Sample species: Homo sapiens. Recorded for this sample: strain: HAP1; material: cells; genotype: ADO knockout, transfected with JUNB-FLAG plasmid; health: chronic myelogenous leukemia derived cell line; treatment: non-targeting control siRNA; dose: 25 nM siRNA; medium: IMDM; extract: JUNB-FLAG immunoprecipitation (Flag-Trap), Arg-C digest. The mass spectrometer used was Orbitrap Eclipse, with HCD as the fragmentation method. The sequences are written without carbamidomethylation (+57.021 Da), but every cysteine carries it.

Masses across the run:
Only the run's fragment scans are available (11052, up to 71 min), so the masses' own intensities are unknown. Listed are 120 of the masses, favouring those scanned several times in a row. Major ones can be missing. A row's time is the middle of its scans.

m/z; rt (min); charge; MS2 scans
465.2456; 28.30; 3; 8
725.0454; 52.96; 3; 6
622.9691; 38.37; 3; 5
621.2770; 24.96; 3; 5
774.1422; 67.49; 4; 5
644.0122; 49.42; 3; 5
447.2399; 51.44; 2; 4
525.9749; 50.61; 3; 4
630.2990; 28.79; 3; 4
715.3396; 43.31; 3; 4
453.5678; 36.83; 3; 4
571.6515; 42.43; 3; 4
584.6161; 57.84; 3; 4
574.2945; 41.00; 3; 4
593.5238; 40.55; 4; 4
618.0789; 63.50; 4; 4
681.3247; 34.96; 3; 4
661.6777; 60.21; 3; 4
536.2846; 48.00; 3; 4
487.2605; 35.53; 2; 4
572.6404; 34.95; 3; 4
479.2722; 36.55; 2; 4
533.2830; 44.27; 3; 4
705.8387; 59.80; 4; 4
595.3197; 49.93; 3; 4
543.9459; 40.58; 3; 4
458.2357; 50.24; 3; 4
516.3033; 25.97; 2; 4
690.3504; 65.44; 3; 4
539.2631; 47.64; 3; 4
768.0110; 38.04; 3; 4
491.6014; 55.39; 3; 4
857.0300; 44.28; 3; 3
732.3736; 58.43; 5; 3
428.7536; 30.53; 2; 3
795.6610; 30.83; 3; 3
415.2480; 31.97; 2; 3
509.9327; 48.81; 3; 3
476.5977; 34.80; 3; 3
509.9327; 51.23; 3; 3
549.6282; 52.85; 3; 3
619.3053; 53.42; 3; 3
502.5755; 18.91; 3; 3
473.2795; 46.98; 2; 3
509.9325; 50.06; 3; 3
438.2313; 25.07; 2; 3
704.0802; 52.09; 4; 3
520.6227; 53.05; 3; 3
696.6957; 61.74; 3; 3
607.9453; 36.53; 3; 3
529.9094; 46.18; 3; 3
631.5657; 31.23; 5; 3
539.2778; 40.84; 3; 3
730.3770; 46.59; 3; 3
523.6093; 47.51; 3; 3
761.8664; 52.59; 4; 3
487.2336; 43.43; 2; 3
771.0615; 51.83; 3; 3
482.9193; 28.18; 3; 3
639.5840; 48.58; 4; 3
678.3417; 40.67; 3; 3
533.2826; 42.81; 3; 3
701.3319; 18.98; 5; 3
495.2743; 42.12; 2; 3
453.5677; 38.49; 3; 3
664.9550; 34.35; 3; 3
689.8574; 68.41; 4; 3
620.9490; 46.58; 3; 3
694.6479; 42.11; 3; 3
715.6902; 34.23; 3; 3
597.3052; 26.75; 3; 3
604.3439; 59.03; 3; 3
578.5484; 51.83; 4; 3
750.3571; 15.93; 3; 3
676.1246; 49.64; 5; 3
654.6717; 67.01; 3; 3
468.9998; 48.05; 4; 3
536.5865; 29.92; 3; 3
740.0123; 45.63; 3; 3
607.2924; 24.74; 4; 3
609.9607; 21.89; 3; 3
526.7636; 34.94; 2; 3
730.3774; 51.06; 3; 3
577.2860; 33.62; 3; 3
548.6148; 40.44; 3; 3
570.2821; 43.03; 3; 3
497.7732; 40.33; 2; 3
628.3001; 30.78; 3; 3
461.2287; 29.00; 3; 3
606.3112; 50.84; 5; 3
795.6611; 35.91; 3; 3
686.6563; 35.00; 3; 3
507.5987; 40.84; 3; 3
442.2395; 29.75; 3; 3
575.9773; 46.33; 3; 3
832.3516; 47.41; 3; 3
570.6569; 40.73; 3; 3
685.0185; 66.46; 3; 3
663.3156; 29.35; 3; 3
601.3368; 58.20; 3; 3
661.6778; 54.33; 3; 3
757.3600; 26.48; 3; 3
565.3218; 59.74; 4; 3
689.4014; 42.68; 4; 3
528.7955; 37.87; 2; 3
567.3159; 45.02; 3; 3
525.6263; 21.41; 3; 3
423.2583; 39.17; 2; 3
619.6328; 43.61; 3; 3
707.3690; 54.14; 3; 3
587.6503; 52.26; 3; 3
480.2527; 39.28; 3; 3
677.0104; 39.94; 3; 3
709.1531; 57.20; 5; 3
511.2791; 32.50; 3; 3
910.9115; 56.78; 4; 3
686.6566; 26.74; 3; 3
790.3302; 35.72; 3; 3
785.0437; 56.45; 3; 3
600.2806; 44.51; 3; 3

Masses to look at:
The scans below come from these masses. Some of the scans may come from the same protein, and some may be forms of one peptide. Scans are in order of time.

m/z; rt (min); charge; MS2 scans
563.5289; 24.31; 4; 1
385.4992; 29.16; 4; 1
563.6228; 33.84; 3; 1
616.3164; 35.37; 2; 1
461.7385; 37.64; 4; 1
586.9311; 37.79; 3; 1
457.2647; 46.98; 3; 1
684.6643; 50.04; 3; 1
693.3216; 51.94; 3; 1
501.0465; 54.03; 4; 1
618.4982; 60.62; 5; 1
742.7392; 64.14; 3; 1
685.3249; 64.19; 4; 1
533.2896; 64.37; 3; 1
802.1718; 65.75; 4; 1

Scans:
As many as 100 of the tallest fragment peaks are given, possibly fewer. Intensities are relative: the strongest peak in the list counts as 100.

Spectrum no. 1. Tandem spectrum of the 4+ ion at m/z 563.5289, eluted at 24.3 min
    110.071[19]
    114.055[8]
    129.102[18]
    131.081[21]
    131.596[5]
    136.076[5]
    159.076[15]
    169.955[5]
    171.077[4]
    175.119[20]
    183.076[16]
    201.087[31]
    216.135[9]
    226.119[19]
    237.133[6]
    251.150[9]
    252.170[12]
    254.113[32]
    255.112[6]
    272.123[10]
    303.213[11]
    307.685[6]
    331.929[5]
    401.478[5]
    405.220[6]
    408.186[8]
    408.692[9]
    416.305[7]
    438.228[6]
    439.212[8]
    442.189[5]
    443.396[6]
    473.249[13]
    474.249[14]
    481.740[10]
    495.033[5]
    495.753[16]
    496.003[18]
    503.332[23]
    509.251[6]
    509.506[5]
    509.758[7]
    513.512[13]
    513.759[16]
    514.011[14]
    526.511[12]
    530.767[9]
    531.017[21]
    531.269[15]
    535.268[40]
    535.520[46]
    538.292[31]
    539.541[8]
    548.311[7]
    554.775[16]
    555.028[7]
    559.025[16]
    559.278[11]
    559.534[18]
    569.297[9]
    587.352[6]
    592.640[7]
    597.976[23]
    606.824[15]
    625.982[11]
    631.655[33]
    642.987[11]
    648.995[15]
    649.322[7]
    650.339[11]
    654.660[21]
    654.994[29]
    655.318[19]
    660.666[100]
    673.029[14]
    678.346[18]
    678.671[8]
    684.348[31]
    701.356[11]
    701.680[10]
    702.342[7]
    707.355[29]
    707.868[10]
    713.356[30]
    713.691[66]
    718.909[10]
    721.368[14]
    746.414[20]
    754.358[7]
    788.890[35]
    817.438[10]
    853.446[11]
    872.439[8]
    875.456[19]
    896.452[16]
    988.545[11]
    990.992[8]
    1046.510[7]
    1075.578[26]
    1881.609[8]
Candidates: {"[Acetyl]-ASASTSKYNSHSLENESIKR": "almost certain, 99%"}
Protein: Myotubularin (MTM1, Q13496)
Peak annotations: 175.119 (y1 +R), 303.213 (y2 +K), 416.305 (y3 +I), 503.332 (y4 +S), 252.170 (y4++), 746.414 (y6 +NE), 875.456 (y7 +E), 438.228 (y7++), 988.545 (y8 +L), 1075.578 (y9 +S), 538.292 (y9++), 606.824 (y10++ +H), 650.339 (y11++ +S), 707.355 (y12++ +N), 788.890 (y13++ +Y), 896.452 (y15++ +SK), 597.976 (y15+++), 631.655 (y16+++ +T), 660.666 (y17+++ +S), 495.753 (y17++++), 684.348 (y18+++ +A), 513.512 (y18++++), 713.356 (y19+++ +S), 535.268 (y19++++), 114.055 (b1 +[Acetyl]-A), 201.087 (b2 +S), 272.123 (b3 +A), 307.685 (y5-H2O++), 183.076 (b2-H2O), 254.113 (b3-H2O), 442.189 (b5-H2O), 559.025 (p-H2O++++), 559.278 (p-NH3++++), 131.081 (internal SA-CO), 159.076 (internal SA), 216.135 (internal SK), 110.071 (imm. H), 136.076 (imm. Y), 496.003 (y17++++ M+1), 513.759 (y18++++ M+1), 514.011 (y18++++ M+2), 535.520 (y19++++ M+1), 559.534 (p-NH3++++ M+1), 713.691 (y19+++ M+1)

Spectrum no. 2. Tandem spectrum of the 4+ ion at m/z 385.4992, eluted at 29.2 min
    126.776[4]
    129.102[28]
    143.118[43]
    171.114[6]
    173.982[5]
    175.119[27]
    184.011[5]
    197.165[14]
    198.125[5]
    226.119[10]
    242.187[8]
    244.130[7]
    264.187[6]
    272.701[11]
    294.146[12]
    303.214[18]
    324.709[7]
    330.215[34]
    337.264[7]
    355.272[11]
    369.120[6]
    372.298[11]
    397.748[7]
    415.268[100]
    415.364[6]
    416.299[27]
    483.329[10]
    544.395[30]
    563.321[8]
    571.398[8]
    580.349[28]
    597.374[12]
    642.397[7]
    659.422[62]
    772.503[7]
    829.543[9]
Candidates: {"KLLQNIGIDKIKR": "almost certain, 99%"}
Protein: Zinc transporter ZIP6 (SLC39A6, Q13433)
Peak annotations: 175.119 (y1 +R), 303.214 (y2 +K), 416.299 (y3 +I), 544.395 (y4 +K), 272.701 (y4++), 659.422 (y5 +D), 330.215 (y5++), 772.503 (y6 +I), 415.268 (y7++ +G), 242.187 (b2 +KL), 355.272 (b3 +L), 483.329 (b4 +Q), 597.374 (b5 +N), 264.187 (y4-NH3++), 642.397 (y5-NH3), 337.264 (b3-H2O), 580.349 (b5-NH3), 143.118 (internal IG-CO), 171.114 (internal IG), 244.130 (internal DK)

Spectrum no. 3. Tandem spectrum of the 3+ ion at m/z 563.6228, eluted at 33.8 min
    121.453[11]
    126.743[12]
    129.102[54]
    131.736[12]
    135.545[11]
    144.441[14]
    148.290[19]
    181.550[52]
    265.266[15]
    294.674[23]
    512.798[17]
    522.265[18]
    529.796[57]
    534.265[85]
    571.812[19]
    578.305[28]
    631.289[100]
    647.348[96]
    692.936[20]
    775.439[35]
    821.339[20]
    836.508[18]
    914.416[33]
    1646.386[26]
Candidates: {"LMDRDPWKLSQSGR": "highly likely, 90%"}
Protein: Alpha-ketoglutarate-dependent dioxygenase alkB homolog 4 (ALKBH4, Q9NXW9)
Peak annotations: 534.265 (y5), 647.348 (y6 +L), 775.439 (y7 +K), 529.796 (y9++ +PW), 631.289 (b5), 914.416 (b7 +PW), 578.305 (b9++ +KL)

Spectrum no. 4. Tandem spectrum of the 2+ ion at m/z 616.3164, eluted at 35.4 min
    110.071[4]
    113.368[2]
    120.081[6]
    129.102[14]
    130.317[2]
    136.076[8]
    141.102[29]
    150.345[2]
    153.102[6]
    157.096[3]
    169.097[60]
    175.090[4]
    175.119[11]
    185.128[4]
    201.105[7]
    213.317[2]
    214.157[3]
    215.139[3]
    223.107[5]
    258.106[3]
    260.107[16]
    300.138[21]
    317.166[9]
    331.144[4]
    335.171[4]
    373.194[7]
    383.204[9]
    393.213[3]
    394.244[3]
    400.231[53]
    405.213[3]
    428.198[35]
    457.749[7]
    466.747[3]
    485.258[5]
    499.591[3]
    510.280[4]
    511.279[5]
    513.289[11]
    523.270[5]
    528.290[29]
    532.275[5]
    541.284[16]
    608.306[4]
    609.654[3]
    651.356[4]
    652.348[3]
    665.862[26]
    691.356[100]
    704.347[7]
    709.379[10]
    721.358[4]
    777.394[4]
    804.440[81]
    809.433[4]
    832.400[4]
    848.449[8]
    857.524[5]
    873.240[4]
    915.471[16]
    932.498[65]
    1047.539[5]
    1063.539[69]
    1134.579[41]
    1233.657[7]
Candidates: {"PAMQLYQPGAR": "almost certain, 99%"}
Protein: Regulator of nonsense transcripts 3B (UPF3B, Q9BZI7)
Peak annotations: 175.119 (y1 +R), 400.231 (y4 +PGA), 528.290 (y5 +Q), 691.356 (y6 +Y), 804.440 (y7 +L), 932.498 (y8 +Q), 466.747 (y8++), 1063.539 (y9 +M), 532.275 (y9++), 1134.579 (y10 +A), 169.097 (b2 +PA), 300.138 (b3 +M), 428.198 (b4 +Q), 541.284 (b5 +L), 704.347 (b6 +Y), 832.400 (b7 +Q), 383.204 (y4-NH3), 915.471 (y8-NH3), 523.270 (b5-H2O), 141.102 (a2), 513.289 (a5), 260.107 (internal MQ), 331.144 (internal AMQ), 373.194 (internal MQL), 405.213 (internal QLY), 136.076 (imm. Y)

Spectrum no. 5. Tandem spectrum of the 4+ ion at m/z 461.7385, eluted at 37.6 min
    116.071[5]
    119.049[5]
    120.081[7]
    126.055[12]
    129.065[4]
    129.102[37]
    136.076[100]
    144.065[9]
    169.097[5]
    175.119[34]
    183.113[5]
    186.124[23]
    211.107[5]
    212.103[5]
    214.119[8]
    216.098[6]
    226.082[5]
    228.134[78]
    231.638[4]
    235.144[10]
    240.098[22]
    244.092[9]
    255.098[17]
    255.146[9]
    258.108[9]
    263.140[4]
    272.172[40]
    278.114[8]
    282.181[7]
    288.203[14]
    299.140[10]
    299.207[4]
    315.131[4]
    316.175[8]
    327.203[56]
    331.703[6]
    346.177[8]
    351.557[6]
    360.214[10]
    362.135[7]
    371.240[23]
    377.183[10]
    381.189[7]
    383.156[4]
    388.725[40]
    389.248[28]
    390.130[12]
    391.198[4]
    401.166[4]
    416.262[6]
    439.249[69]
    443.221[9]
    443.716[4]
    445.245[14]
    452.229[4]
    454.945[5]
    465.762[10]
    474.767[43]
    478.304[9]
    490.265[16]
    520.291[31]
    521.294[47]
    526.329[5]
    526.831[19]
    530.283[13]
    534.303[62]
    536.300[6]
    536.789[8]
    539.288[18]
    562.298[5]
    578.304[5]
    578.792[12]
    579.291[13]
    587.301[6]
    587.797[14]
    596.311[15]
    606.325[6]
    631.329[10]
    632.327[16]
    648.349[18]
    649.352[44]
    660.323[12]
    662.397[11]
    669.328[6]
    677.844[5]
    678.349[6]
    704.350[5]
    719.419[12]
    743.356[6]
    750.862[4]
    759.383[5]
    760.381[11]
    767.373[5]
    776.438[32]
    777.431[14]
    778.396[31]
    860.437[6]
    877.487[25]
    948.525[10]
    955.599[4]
Candidates: {"INVYYNEATGGKYVPR": "almost certain, 99%"}
Protein: Tubulin beta-4B chain (TUBB4B, P68371)
Peak annotations: 175.119 (y1 +R), 272.172 (y2 +P), 371.240 (y3 +V), 186.124 (y3++), 534.303 (y4 +Y), 662.397 (y5 +K), 331.703 (y5++), 719.419 (y6 +G), 360.214 (y6++), 776.438 (y7 +G), 388.725 (y7++), 877.487 (y8 +T), 439.249 (y8++), 948.525 (y9 +A), 474.767 (y9++), 539.288 (y10++ +E), 596.311 (y11++ +N), 677.844 (y12++ +Y), 452.229 (y12+++), 228.134 (b2 +IN), 327.203 (b3 +V), 490.265 (b4 +Y), 767.373 (b6 +YN), 255.146 (y2-NH3), 465.762 (y9-H2O++), 530.283 (y10-H2O++), 587.301 (y11-H2O++), 587.797 (y11-NH3++), 669.328 (y12-NH3++), 750.862 (y13-NH3++), 211.107 (b2-NH3), 299.207 (a3), 214.119 (internal NV), 216.098 (internal TGG), 226.082 (internal NE-H2O), 235.144 (internal VY-CO), 244.092 (internal NE), 263.140 (internal VY), 278.114 (internal YN), 315.131 (internal NEA), 377.183 (internal NVY), 136.076 (imm. Y), 678.349 (y12++ M+1)

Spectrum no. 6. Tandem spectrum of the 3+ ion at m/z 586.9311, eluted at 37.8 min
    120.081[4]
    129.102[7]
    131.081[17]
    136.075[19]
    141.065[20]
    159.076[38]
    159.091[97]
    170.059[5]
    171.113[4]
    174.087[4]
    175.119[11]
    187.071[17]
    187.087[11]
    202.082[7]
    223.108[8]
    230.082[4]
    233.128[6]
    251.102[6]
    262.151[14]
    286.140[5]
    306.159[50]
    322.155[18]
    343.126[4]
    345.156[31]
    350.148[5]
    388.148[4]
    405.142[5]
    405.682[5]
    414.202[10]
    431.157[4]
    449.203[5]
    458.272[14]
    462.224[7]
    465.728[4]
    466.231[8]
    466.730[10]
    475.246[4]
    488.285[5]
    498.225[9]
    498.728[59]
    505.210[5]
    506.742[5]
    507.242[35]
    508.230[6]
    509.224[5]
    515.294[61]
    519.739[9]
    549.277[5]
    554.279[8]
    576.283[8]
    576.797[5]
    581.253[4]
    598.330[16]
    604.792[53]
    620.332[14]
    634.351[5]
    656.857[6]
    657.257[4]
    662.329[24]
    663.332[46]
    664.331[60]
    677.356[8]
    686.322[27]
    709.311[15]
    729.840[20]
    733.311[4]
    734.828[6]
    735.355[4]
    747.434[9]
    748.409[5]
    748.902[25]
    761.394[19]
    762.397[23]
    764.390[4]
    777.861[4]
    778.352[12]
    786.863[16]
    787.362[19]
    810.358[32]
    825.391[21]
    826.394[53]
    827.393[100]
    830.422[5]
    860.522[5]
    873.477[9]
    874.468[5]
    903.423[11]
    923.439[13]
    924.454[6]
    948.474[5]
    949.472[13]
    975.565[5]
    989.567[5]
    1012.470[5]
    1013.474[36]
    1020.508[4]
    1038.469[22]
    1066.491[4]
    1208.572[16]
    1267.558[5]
Candidates: {"GENSYGLDITCKDMR": "almost certain, 99%"}
Protein: Myotubularin (MTM1, Q13496)
Peak annotations: 175.119 (y1 +R), 306.159 (y2 +M), 549.277 (y4 +KD), 709.311 (y5 +C), 810.358 (y6 +T), 405.682 (y6++), 923.439 (y7 +I), 462.224 (y7++), 1038.469 (y8 +D), 519.739 (y8++), 576.283 (y9++ +L), 1208.572 (y10 +G), 604.792 (y10++), 686.322 (y11++ +Y), 729.840 (y12++ +S), 786.863 (y13++ +N), 187.071 (b2 +GE), 388.148 (b4 +NS), 777.861 (y13-H2O++), 778.352 (y13-NH3++), 159.076 (a2), 581.253 (p-NH3+++), 286.140 (internal GLD), 449.203 (internal YGLD), 505.210 (internal TCKD), 136.075 (imm. Y), 787.362 (y13++ M+1)

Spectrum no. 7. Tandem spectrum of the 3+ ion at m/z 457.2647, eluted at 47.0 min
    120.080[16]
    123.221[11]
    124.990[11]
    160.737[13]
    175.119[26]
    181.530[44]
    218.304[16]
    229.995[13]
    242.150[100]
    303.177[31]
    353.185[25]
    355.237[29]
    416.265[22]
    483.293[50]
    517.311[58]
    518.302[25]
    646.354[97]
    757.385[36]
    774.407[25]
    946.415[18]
Candidates: {"IQLQIQETLQR": "almost certain, 99%"}
Protein: Nuclear pore complex protein Nup155 (NUP155, O75694)
Peak annotations: 175.119 (y1 +R), 303.177 (y2 +Q), 416.265 (y3 +L), 517.311 (y4 +T), 646.354 (y5 +E), 774.407 (y6 +Q), 242.150 (b2 +IQ), 355.237 (b3 +L), 483.293 (b4 +Q), 757.385 (y6-NH3)

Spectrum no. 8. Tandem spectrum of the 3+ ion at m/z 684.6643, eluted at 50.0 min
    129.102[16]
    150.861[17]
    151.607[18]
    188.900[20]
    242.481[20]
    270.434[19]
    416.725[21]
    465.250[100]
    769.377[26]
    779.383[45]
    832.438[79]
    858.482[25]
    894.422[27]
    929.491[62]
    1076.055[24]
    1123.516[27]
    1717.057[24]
Candidates: {"WAVDHGIPSCPPNIMTTR": "about even, 60%"}
Protein: Threonine aspartase 1 (TASP1, Q9H6P5), if the peptide is right
Peak annotations: 832.438 (y7), 416.725 (y7++), 929.491 (y8 +P), 465.250 (y8++), 779.383 (b7), 1123.516 (b10 +PSC)

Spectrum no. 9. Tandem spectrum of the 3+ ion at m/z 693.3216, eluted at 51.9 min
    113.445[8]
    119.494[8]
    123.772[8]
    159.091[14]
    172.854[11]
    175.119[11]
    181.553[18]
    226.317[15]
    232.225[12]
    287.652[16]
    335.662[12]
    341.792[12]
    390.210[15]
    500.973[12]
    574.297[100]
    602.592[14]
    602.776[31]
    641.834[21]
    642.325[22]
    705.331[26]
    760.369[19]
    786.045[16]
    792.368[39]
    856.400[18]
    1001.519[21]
Candidates: {"QNLWFANPGGSNSMPSQSR": "highly likely, 90%"}
Protein: Protein Smaug homolog 2 (SAMD4B, Q5PRF9)
Peak annotations: 175.119 (y1 +R), 390.210 (y3 +QS), 574.297 (y5 +PS), 287.652 (y5++), 705.331 (y6 +M), 792.368 (y7 +S), 602.776 (y12++), 760.369 (b6), 856.400 (b7-H2O), 159.091 (imm. W)

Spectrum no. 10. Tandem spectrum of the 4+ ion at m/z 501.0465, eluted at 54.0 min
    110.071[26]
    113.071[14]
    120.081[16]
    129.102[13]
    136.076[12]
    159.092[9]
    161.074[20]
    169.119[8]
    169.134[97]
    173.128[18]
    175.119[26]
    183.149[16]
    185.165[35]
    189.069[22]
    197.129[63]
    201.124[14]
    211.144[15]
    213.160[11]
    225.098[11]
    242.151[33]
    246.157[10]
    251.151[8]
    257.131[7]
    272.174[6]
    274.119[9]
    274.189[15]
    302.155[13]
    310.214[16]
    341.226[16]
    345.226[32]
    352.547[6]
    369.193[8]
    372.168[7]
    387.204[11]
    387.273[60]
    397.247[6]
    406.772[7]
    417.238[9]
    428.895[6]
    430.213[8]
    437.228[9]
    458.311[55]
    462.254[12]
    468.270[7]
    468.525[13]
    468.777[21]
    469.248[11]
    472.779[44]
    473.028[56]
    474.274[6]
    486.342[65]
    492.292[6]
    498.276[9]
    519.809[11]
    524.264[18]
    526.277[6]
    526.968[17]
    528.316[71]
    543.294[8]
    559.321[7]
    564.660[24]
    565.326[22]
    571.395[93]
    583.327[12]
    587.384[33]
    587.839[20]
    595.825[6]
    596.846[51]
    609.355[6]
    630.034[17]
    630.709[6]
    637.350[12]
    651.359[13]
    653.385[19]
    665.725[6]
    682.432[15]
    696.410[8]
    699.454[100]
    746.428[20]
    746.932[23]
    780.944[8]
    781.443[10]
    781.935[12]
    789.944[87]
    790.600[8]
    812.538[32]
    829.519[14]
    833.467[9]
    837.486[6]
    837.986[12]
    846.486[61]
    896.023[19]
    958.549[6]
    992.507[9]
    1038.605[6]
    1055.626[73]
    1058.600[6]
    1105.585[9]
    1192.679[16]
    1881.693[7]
Candidates: {"IPVLSWIHPENKTVIVR": "almost certain, 99%"}
Protein: Myotubularin (MTM1, Q13496)
Peak annotations: 175.119 (y1 +R), 274.189 (y2 +V), 387.273 (y3 +I), 486.342 (y4 +V), 587.384 (y5 +T), 1055.626 (y9), 528.316 (y9++), 352.547 (y9+++), 1192.679 (y10 +H), 596.846 (y10++), 653.385 (y11++ +I), 746.428 (y12++ +W), 789.944 (y13++ +S), 526.968 (y13+++), 846.486 (y14++ +L), 564.660 (y14+++), 896.023 (y15++ +V), 630.034 (y16+++ +P), 472.779 (y16++++), 211.144 (b2 +IP), 310.214 (b3 +V), 696.410 (b6 +LSW), 1038.605 (y9-NH3), 519.809 (y9-NH3++), 587.839 (y10-H2O++), 780.944 (y13-H2O++), 837.486 (y14-H2O++), 183.149 (a2), 169.134 (internal PV-CO), 173.128 (internal LS-CO), 185.165 (internal VL-CO), 197.129 (internal PV), 201.124 (internal LS), 213.160 (internal VL), 251.151 (internal IH), 274.119 (internal SW), 369.193 (internal LSW-H2O), 387.204 (internal LSW), 397.247 (internal PVLS), 437.228 (internal WIH), 524.264 (internal SWIH), 583.327 (internal PVLSW), 110.071 (imm. H), 159.092 (imm. W), 473.028 (y16++++ M+1), 746.932 (y12++ M+1), 781.443 (y13-H2O++ M+1)

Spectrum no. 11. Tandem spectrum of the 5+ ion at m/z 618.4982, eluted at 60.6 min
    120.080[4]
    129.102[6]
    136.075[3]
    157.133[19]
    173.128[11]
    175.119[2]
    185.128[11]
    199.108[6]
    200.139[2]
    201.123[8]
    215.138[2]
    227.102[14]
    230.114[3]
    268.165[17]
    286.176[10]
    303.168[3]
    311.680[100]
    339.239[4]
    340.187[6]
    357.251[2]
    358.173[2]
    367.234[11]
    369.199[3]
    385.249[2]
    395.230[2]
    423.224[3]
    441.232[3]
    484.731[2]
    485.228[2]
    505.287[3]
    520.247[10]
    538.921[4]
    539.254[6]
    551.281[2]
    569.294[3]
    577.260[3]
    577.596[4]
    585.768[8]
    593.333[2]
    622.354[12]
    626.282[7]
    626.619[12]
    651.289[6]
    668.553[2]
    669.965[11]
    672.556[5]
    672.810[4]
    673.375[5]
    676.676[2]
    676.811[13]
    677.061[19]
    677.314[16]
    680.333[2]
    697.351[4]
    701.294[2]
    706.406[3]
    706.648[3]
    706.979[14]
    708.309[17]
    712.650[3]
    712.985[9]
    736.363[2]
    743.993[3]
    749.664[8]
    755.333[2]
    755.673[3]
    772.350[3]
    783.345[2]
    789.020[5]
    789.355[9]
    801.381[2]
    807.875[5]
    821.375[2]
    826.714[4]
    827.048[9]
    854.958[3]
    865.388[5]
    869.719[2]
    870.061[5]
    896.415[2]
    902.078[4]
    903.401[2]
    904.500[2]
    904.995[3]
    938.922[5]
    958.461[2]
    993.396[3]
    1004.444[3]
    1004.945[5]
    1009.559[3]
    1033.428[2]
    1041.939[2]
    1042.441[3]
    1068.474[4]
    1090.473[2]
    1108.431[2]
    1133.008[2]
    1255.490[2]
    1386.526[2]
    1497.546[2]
Candidates: {"ALTVPELTQQMFDAKNMMAACDPRHGR": "almost certain, 99%"}
Protein: Tubulin beta-4B chain (TUBB4B, P68371) (or a close relative)
Peak annotations: 175.119 (y1 +R), 369.199 (y3 +HG), 622.354 (y5 +PR), 311.680 (y5++), 484.731 (y8++ +ACD), 520.247 (y9++ +A), 585.768 (y10++ +M), 651.289 (y11++ +M), 708.309 (y12++ +N), 772.350 (y13++ +K), 807.875 (y14++ +A), 538.921 (y14+++), 865.388 (y15++ +D), 577.260 (y15+++), 938.922 (y16++ +F), 626.282 (y16+++), 1004.444 (y17++ +M), 669.965 (y17+++), 1068.474 (y18++ +Q), 712.650 (y18+++), 755.333 (y19+++ +Q), 789.020 (y20+++ +T), 826.714 (y21+++ +L), 869.719 (y22+++ +E), 902.078 (y23+++ +P), 185.128 (b2 +AL), 286.176 (b3 +T), 385.249 (b4 +V), 303.168 (y5-NH3++), 268.165 (b3-H2O), 367.234 (b4-H2O), 593.333 (b6-H2O), 706.406 (b7-H2O), 157.133 (a2), 357.251 (a4), 173.128 (internal TV-CO), 199.108 (internal PE-CO), 200.139 (internal AK), 201.123 (internal TV), 215.138 (internal LT), 227.102 (internal PE), 230.114 (internal TQ), 340.187 (internal PEL), 358.173 (internal TQQ), 441.232 (internal PELT), 569.294 (internal PELTQ), 697.351 (internal PELTQQ), 120.080 (imm. F), 485.228 (y8++ M+1), 539.254 (y14+++ M+1), 577.596 (y15+++ M+1), 626.619 (y16+++ M+1), 755.673 (y19+++ M+1), 789.355 (y20+++ M+1), 827.048 (y21+++ M+1), 870.061 (y22+++ M+1), 1004.945 (y17++ M+1)

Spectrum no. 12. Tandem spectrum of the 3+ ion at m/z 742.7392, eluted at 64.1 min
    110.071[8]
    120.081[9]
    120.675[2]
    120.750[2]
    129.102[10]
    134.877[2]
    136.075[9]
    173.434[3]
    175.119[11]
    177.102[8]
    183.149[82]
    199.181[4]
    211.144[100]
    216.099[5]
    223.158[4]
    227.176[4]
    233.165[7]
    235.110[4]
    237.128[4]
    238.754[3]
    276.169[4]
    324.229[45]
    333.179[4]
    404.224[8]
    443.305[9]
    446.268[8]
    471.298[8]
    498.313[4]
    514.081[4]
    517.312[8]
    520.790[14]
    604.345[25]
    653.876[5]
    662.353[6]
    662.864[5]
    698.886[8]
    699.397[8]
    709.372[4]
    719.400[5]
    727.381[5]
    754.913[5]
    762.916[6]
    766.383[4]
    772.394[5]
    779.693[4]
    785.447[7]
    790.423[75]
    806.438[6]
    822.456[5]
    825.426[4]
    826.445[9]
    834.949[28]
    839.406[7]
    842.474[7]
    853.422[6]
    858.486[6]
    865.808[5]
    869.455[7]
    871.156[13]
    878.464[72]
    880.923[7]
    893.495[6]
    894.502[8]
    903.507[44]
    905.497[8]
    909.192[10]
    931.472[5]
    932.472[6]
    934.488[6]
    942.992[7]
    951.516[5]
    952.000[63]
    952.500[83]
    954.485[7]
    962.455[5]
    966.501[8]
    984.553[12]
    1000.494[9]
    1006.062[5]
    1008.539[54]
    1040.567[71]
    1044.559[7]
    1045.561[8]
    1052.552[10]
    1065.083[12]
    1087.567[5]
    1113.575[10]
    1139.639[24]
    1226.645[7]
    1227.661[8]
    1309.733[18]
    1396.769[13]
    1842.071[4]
Candidates: unassigned

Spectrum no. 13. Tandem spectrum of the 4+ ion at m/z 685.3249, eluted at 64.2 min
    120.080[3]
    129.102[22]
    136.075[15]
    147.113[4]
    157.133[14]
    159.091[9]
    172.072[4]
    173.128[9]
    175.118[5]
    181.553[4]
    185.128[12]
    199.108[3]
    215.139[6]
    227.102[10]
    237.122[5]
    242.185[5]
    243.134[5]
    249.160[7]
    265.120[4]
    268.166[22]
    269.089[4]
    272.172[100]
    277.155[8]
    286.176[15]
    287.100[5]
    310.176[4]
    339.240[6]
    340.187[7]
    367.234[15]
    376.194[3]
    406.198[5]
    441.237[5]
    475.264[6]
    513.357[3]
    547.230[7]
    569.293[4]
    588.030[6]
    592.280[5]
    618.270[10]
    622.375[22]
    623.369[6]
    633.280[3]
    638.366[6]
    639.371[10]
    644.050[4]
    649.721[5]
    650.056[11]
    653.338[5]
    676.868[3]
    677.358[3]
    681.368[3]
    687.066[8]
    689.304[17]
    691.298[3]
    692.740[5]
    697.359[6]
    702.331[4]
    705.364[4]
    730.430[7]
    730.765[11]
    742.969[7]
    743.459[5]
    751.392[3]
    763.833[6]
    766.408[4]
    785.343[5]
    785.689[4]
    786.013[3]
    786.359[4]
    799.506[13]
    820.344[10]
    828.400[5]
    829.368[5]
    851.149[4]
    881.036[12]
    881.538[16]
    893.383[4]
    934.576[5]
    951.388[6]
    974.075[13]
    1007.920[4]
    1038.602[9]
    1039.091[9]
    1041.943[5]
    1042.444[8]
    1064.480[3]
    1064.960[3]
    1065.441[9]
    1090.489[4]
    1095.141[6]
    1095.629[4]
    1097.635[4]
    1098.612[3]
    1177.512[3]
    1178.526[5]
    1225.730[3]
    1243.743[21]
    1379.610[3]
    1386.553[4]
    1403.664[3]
Compared with scan 11, the neutral mass is about 350.18 Da lighter. Recurring here: that scan's b2, b3 and y1. Shifted by that mass, divided by the ion's charge: scan 11's y5 to 272.172 (y2 here), y16++ to 763.833 (y13++ here), y18++ to 893.383 (y15++ here), y23+++ to 785.343 (y20+++ here).
Candidates: {"ALTVPELTQQMFDAKNMMAACDPR": "almost certain, 99%"}
Protein: Tubulin beta-4B chain (TUBB4B, P68371) (or a close relative)
Peak annotations: 175.118 (y1 +R), 272.172 (y2 +P), 547.230 (y4 +CD), 618.270 (y5 +A), 689.304 (y6 +A), 820.344 (y7 +M), 951.388 (y8 +M), 1065.441 (y9 +N), 1379.610 (y12 +DAK), 763.833 (y13++ +F), 893.383 (y15++ +QM), 1007.920 (y17++ +TQ), 1064.480 (y18++ +L), 1177.512 (y20++ +PE), 785.343 (y20+++), 185.128 (b2 +AL), 286.176 (b3 +T), 268.166 (b3-H2O), 367.234 (b4-H2O), 157.133 (a2), 340.187 (internal PEL), 441.237 (internal PELT), 569.293 (internal PELTQ), 120.080 (imm. F)

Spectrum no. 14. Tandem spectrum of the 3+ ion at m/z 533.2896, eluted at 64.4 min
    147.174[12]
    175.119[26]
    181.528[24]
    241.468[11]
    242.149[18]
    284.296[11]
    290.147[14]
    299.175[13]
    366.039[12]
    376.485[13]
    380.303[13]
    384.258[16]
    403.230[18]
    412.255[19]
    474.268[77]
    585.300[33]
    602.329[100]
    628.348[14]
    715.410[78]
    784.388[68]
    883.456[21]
Candidates: {"LQGLEQDVLQAIDR": "almost certain, 99%"}
Protein: NCK-interacting protein with SH3 domain (NCKIPSD, Q9NZQ3)
Peak annotations: 175.119 (y1 +R), 290.147 (y2 +D), 403.230 (y3 +I), 474.268 (y4 +A), 602.329 (y5 +Q), 715.410 (y6 +L), 242.149 (b2 +LQ), 299.175 (b3 +G), 412.255 (b4 +L), 784.388 (b7 +EQD), 883.456 (b8 +V), 585.300 (y5-NH3), 384.258 (a4)

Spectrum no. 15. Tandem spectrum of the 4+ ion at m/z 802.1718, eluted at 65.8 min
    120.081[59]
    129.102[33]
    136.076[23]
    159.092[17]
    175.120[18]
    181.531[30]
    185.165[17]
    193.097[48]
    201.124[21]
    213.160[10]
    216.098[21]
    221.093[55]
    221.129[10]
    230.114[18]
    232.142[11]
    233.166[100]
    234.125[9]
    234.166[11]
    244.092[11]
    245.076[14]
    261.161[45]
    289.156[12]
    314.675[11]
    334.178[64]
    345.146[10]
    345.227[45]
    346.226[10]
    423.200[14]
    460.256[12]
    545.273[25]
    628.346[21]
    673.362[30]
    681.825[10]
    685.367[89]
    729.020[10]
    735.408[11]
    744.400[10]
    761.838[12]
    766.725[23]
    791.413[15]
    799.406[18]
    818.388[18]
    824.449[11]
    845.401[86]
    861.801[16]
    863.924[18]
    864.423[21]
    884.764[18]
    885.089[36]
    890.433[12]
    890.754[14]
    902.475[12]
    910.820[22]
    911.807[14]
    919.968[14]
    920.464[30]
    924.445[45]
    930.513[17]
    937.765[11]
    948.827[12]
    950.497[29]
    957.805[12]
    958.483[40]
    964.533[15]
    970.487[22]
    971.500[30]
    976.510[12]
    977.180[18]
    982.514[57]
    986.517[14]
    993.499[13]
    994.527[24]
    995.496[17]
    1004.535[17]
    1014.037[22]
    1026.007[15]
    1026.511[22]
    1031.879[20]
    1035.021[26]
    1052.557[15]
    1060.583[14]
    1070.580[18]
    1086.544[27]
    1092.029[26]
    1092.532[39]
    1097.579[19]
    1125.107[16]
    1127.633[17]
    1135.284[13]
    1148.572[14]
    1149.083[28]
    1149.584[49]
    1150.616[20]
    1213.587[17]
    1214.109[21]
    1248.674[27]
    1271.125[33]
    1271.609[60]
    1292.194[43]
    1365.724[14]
Candidates: {"LFTNFSGADLLKLTRDDVIQICGPADGIR": "almost certain, 99%"}
Protein: Alpha-globin transcription factor CP2 (TFCP2, Q12800)
Peak annotations: 175.120 (y1 +R), 345.227 (y3 +GI), 460.256 (y4 +D), 628.346 (y6 +PA), 314.675 (y6++), 685.367 (y7 +G), 845.401 (y8 +C), 423.200 (y8++), 958.483 (y9 +I), 1086.544 (y10 +Q), 1014.037 (y18++), 1070.580 (y19++ +L), 1248.674 (y23++), 1292.194 (y24++ +S), 861.801 (y24+++), 1365.724 (y25++ +F), 910.820 (y25+++), 948.827 (y26+++ +N), 982.514 (y27+++ +T), 261.161 (b2 +LF), 1060.583 (b19++), 334.178 (y7-H2O++), 233.166 (a2), 216.098 (internal SGA), 120.081 (imm. F)

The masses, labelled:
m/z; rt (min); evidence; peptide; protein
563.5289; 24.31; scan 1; [Acetyl]-ASASTSKYNSHSLENESIKR; MTM1
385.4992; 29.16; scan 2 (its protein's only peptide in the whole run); KLLQNIGIDKIKR; SLC39A6 (rests on one peptide)
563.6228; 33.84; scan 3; LMDRDPWKLSQSGR; ALKBH4
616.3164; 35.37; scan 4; PAMQLYQPGAR; UPF3B
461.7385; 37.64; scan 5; INVYYNEATGGKYVPR; TUBB4B
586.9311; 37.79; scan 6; GENSYGLDITCKDMR; MTM1
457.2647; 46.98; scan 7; IQLQIQETLQR; NUP155
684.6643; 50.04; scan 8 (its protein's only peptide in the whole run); WAVDHGIPSCPPNIMTTR (uncertain); TASP1, if the peptide is right (rests on one peptide)
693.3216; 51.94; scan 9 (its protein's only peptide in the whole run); QNLWFANPGGSNSMPSQSR; SAMD4B (rests on one peptide)
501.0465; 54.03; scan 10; IPVLSWIHPENKTVIVR; MTM1
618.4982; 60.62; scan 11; ALTVPELTQQMFDAKNMMAACDPRHGR; TUBB4B (or a close relative)
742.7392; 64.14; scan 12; no label; -
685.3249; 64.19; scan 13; ALTVPELTQQMFDAKNMMAACDPR; TUBB4B (or a close relative)
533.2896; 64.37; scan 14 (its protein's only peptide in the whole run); LQGLEQDVLQAIDR; NCKIPSD (rests on one peptide)
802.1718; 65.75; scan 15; LFTNFSGADLLKLTRDDVIQICGPADGIR; TFCP2

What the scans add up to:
- Scans 1, 6 and 10: 3 peptides of Myotubularin (MTM1, Q13496). These scans cover residues 2-21, 103-117 and 225-241 of its 603 residues.
- Scans 5, 11 and 13: 3 peptides of Tubulin beta-4B chain (TUBB4B, P68371). These scans cover residues 47-62 and 283-309 of its 445 residues. 2 of the peptides could also come from a close relative.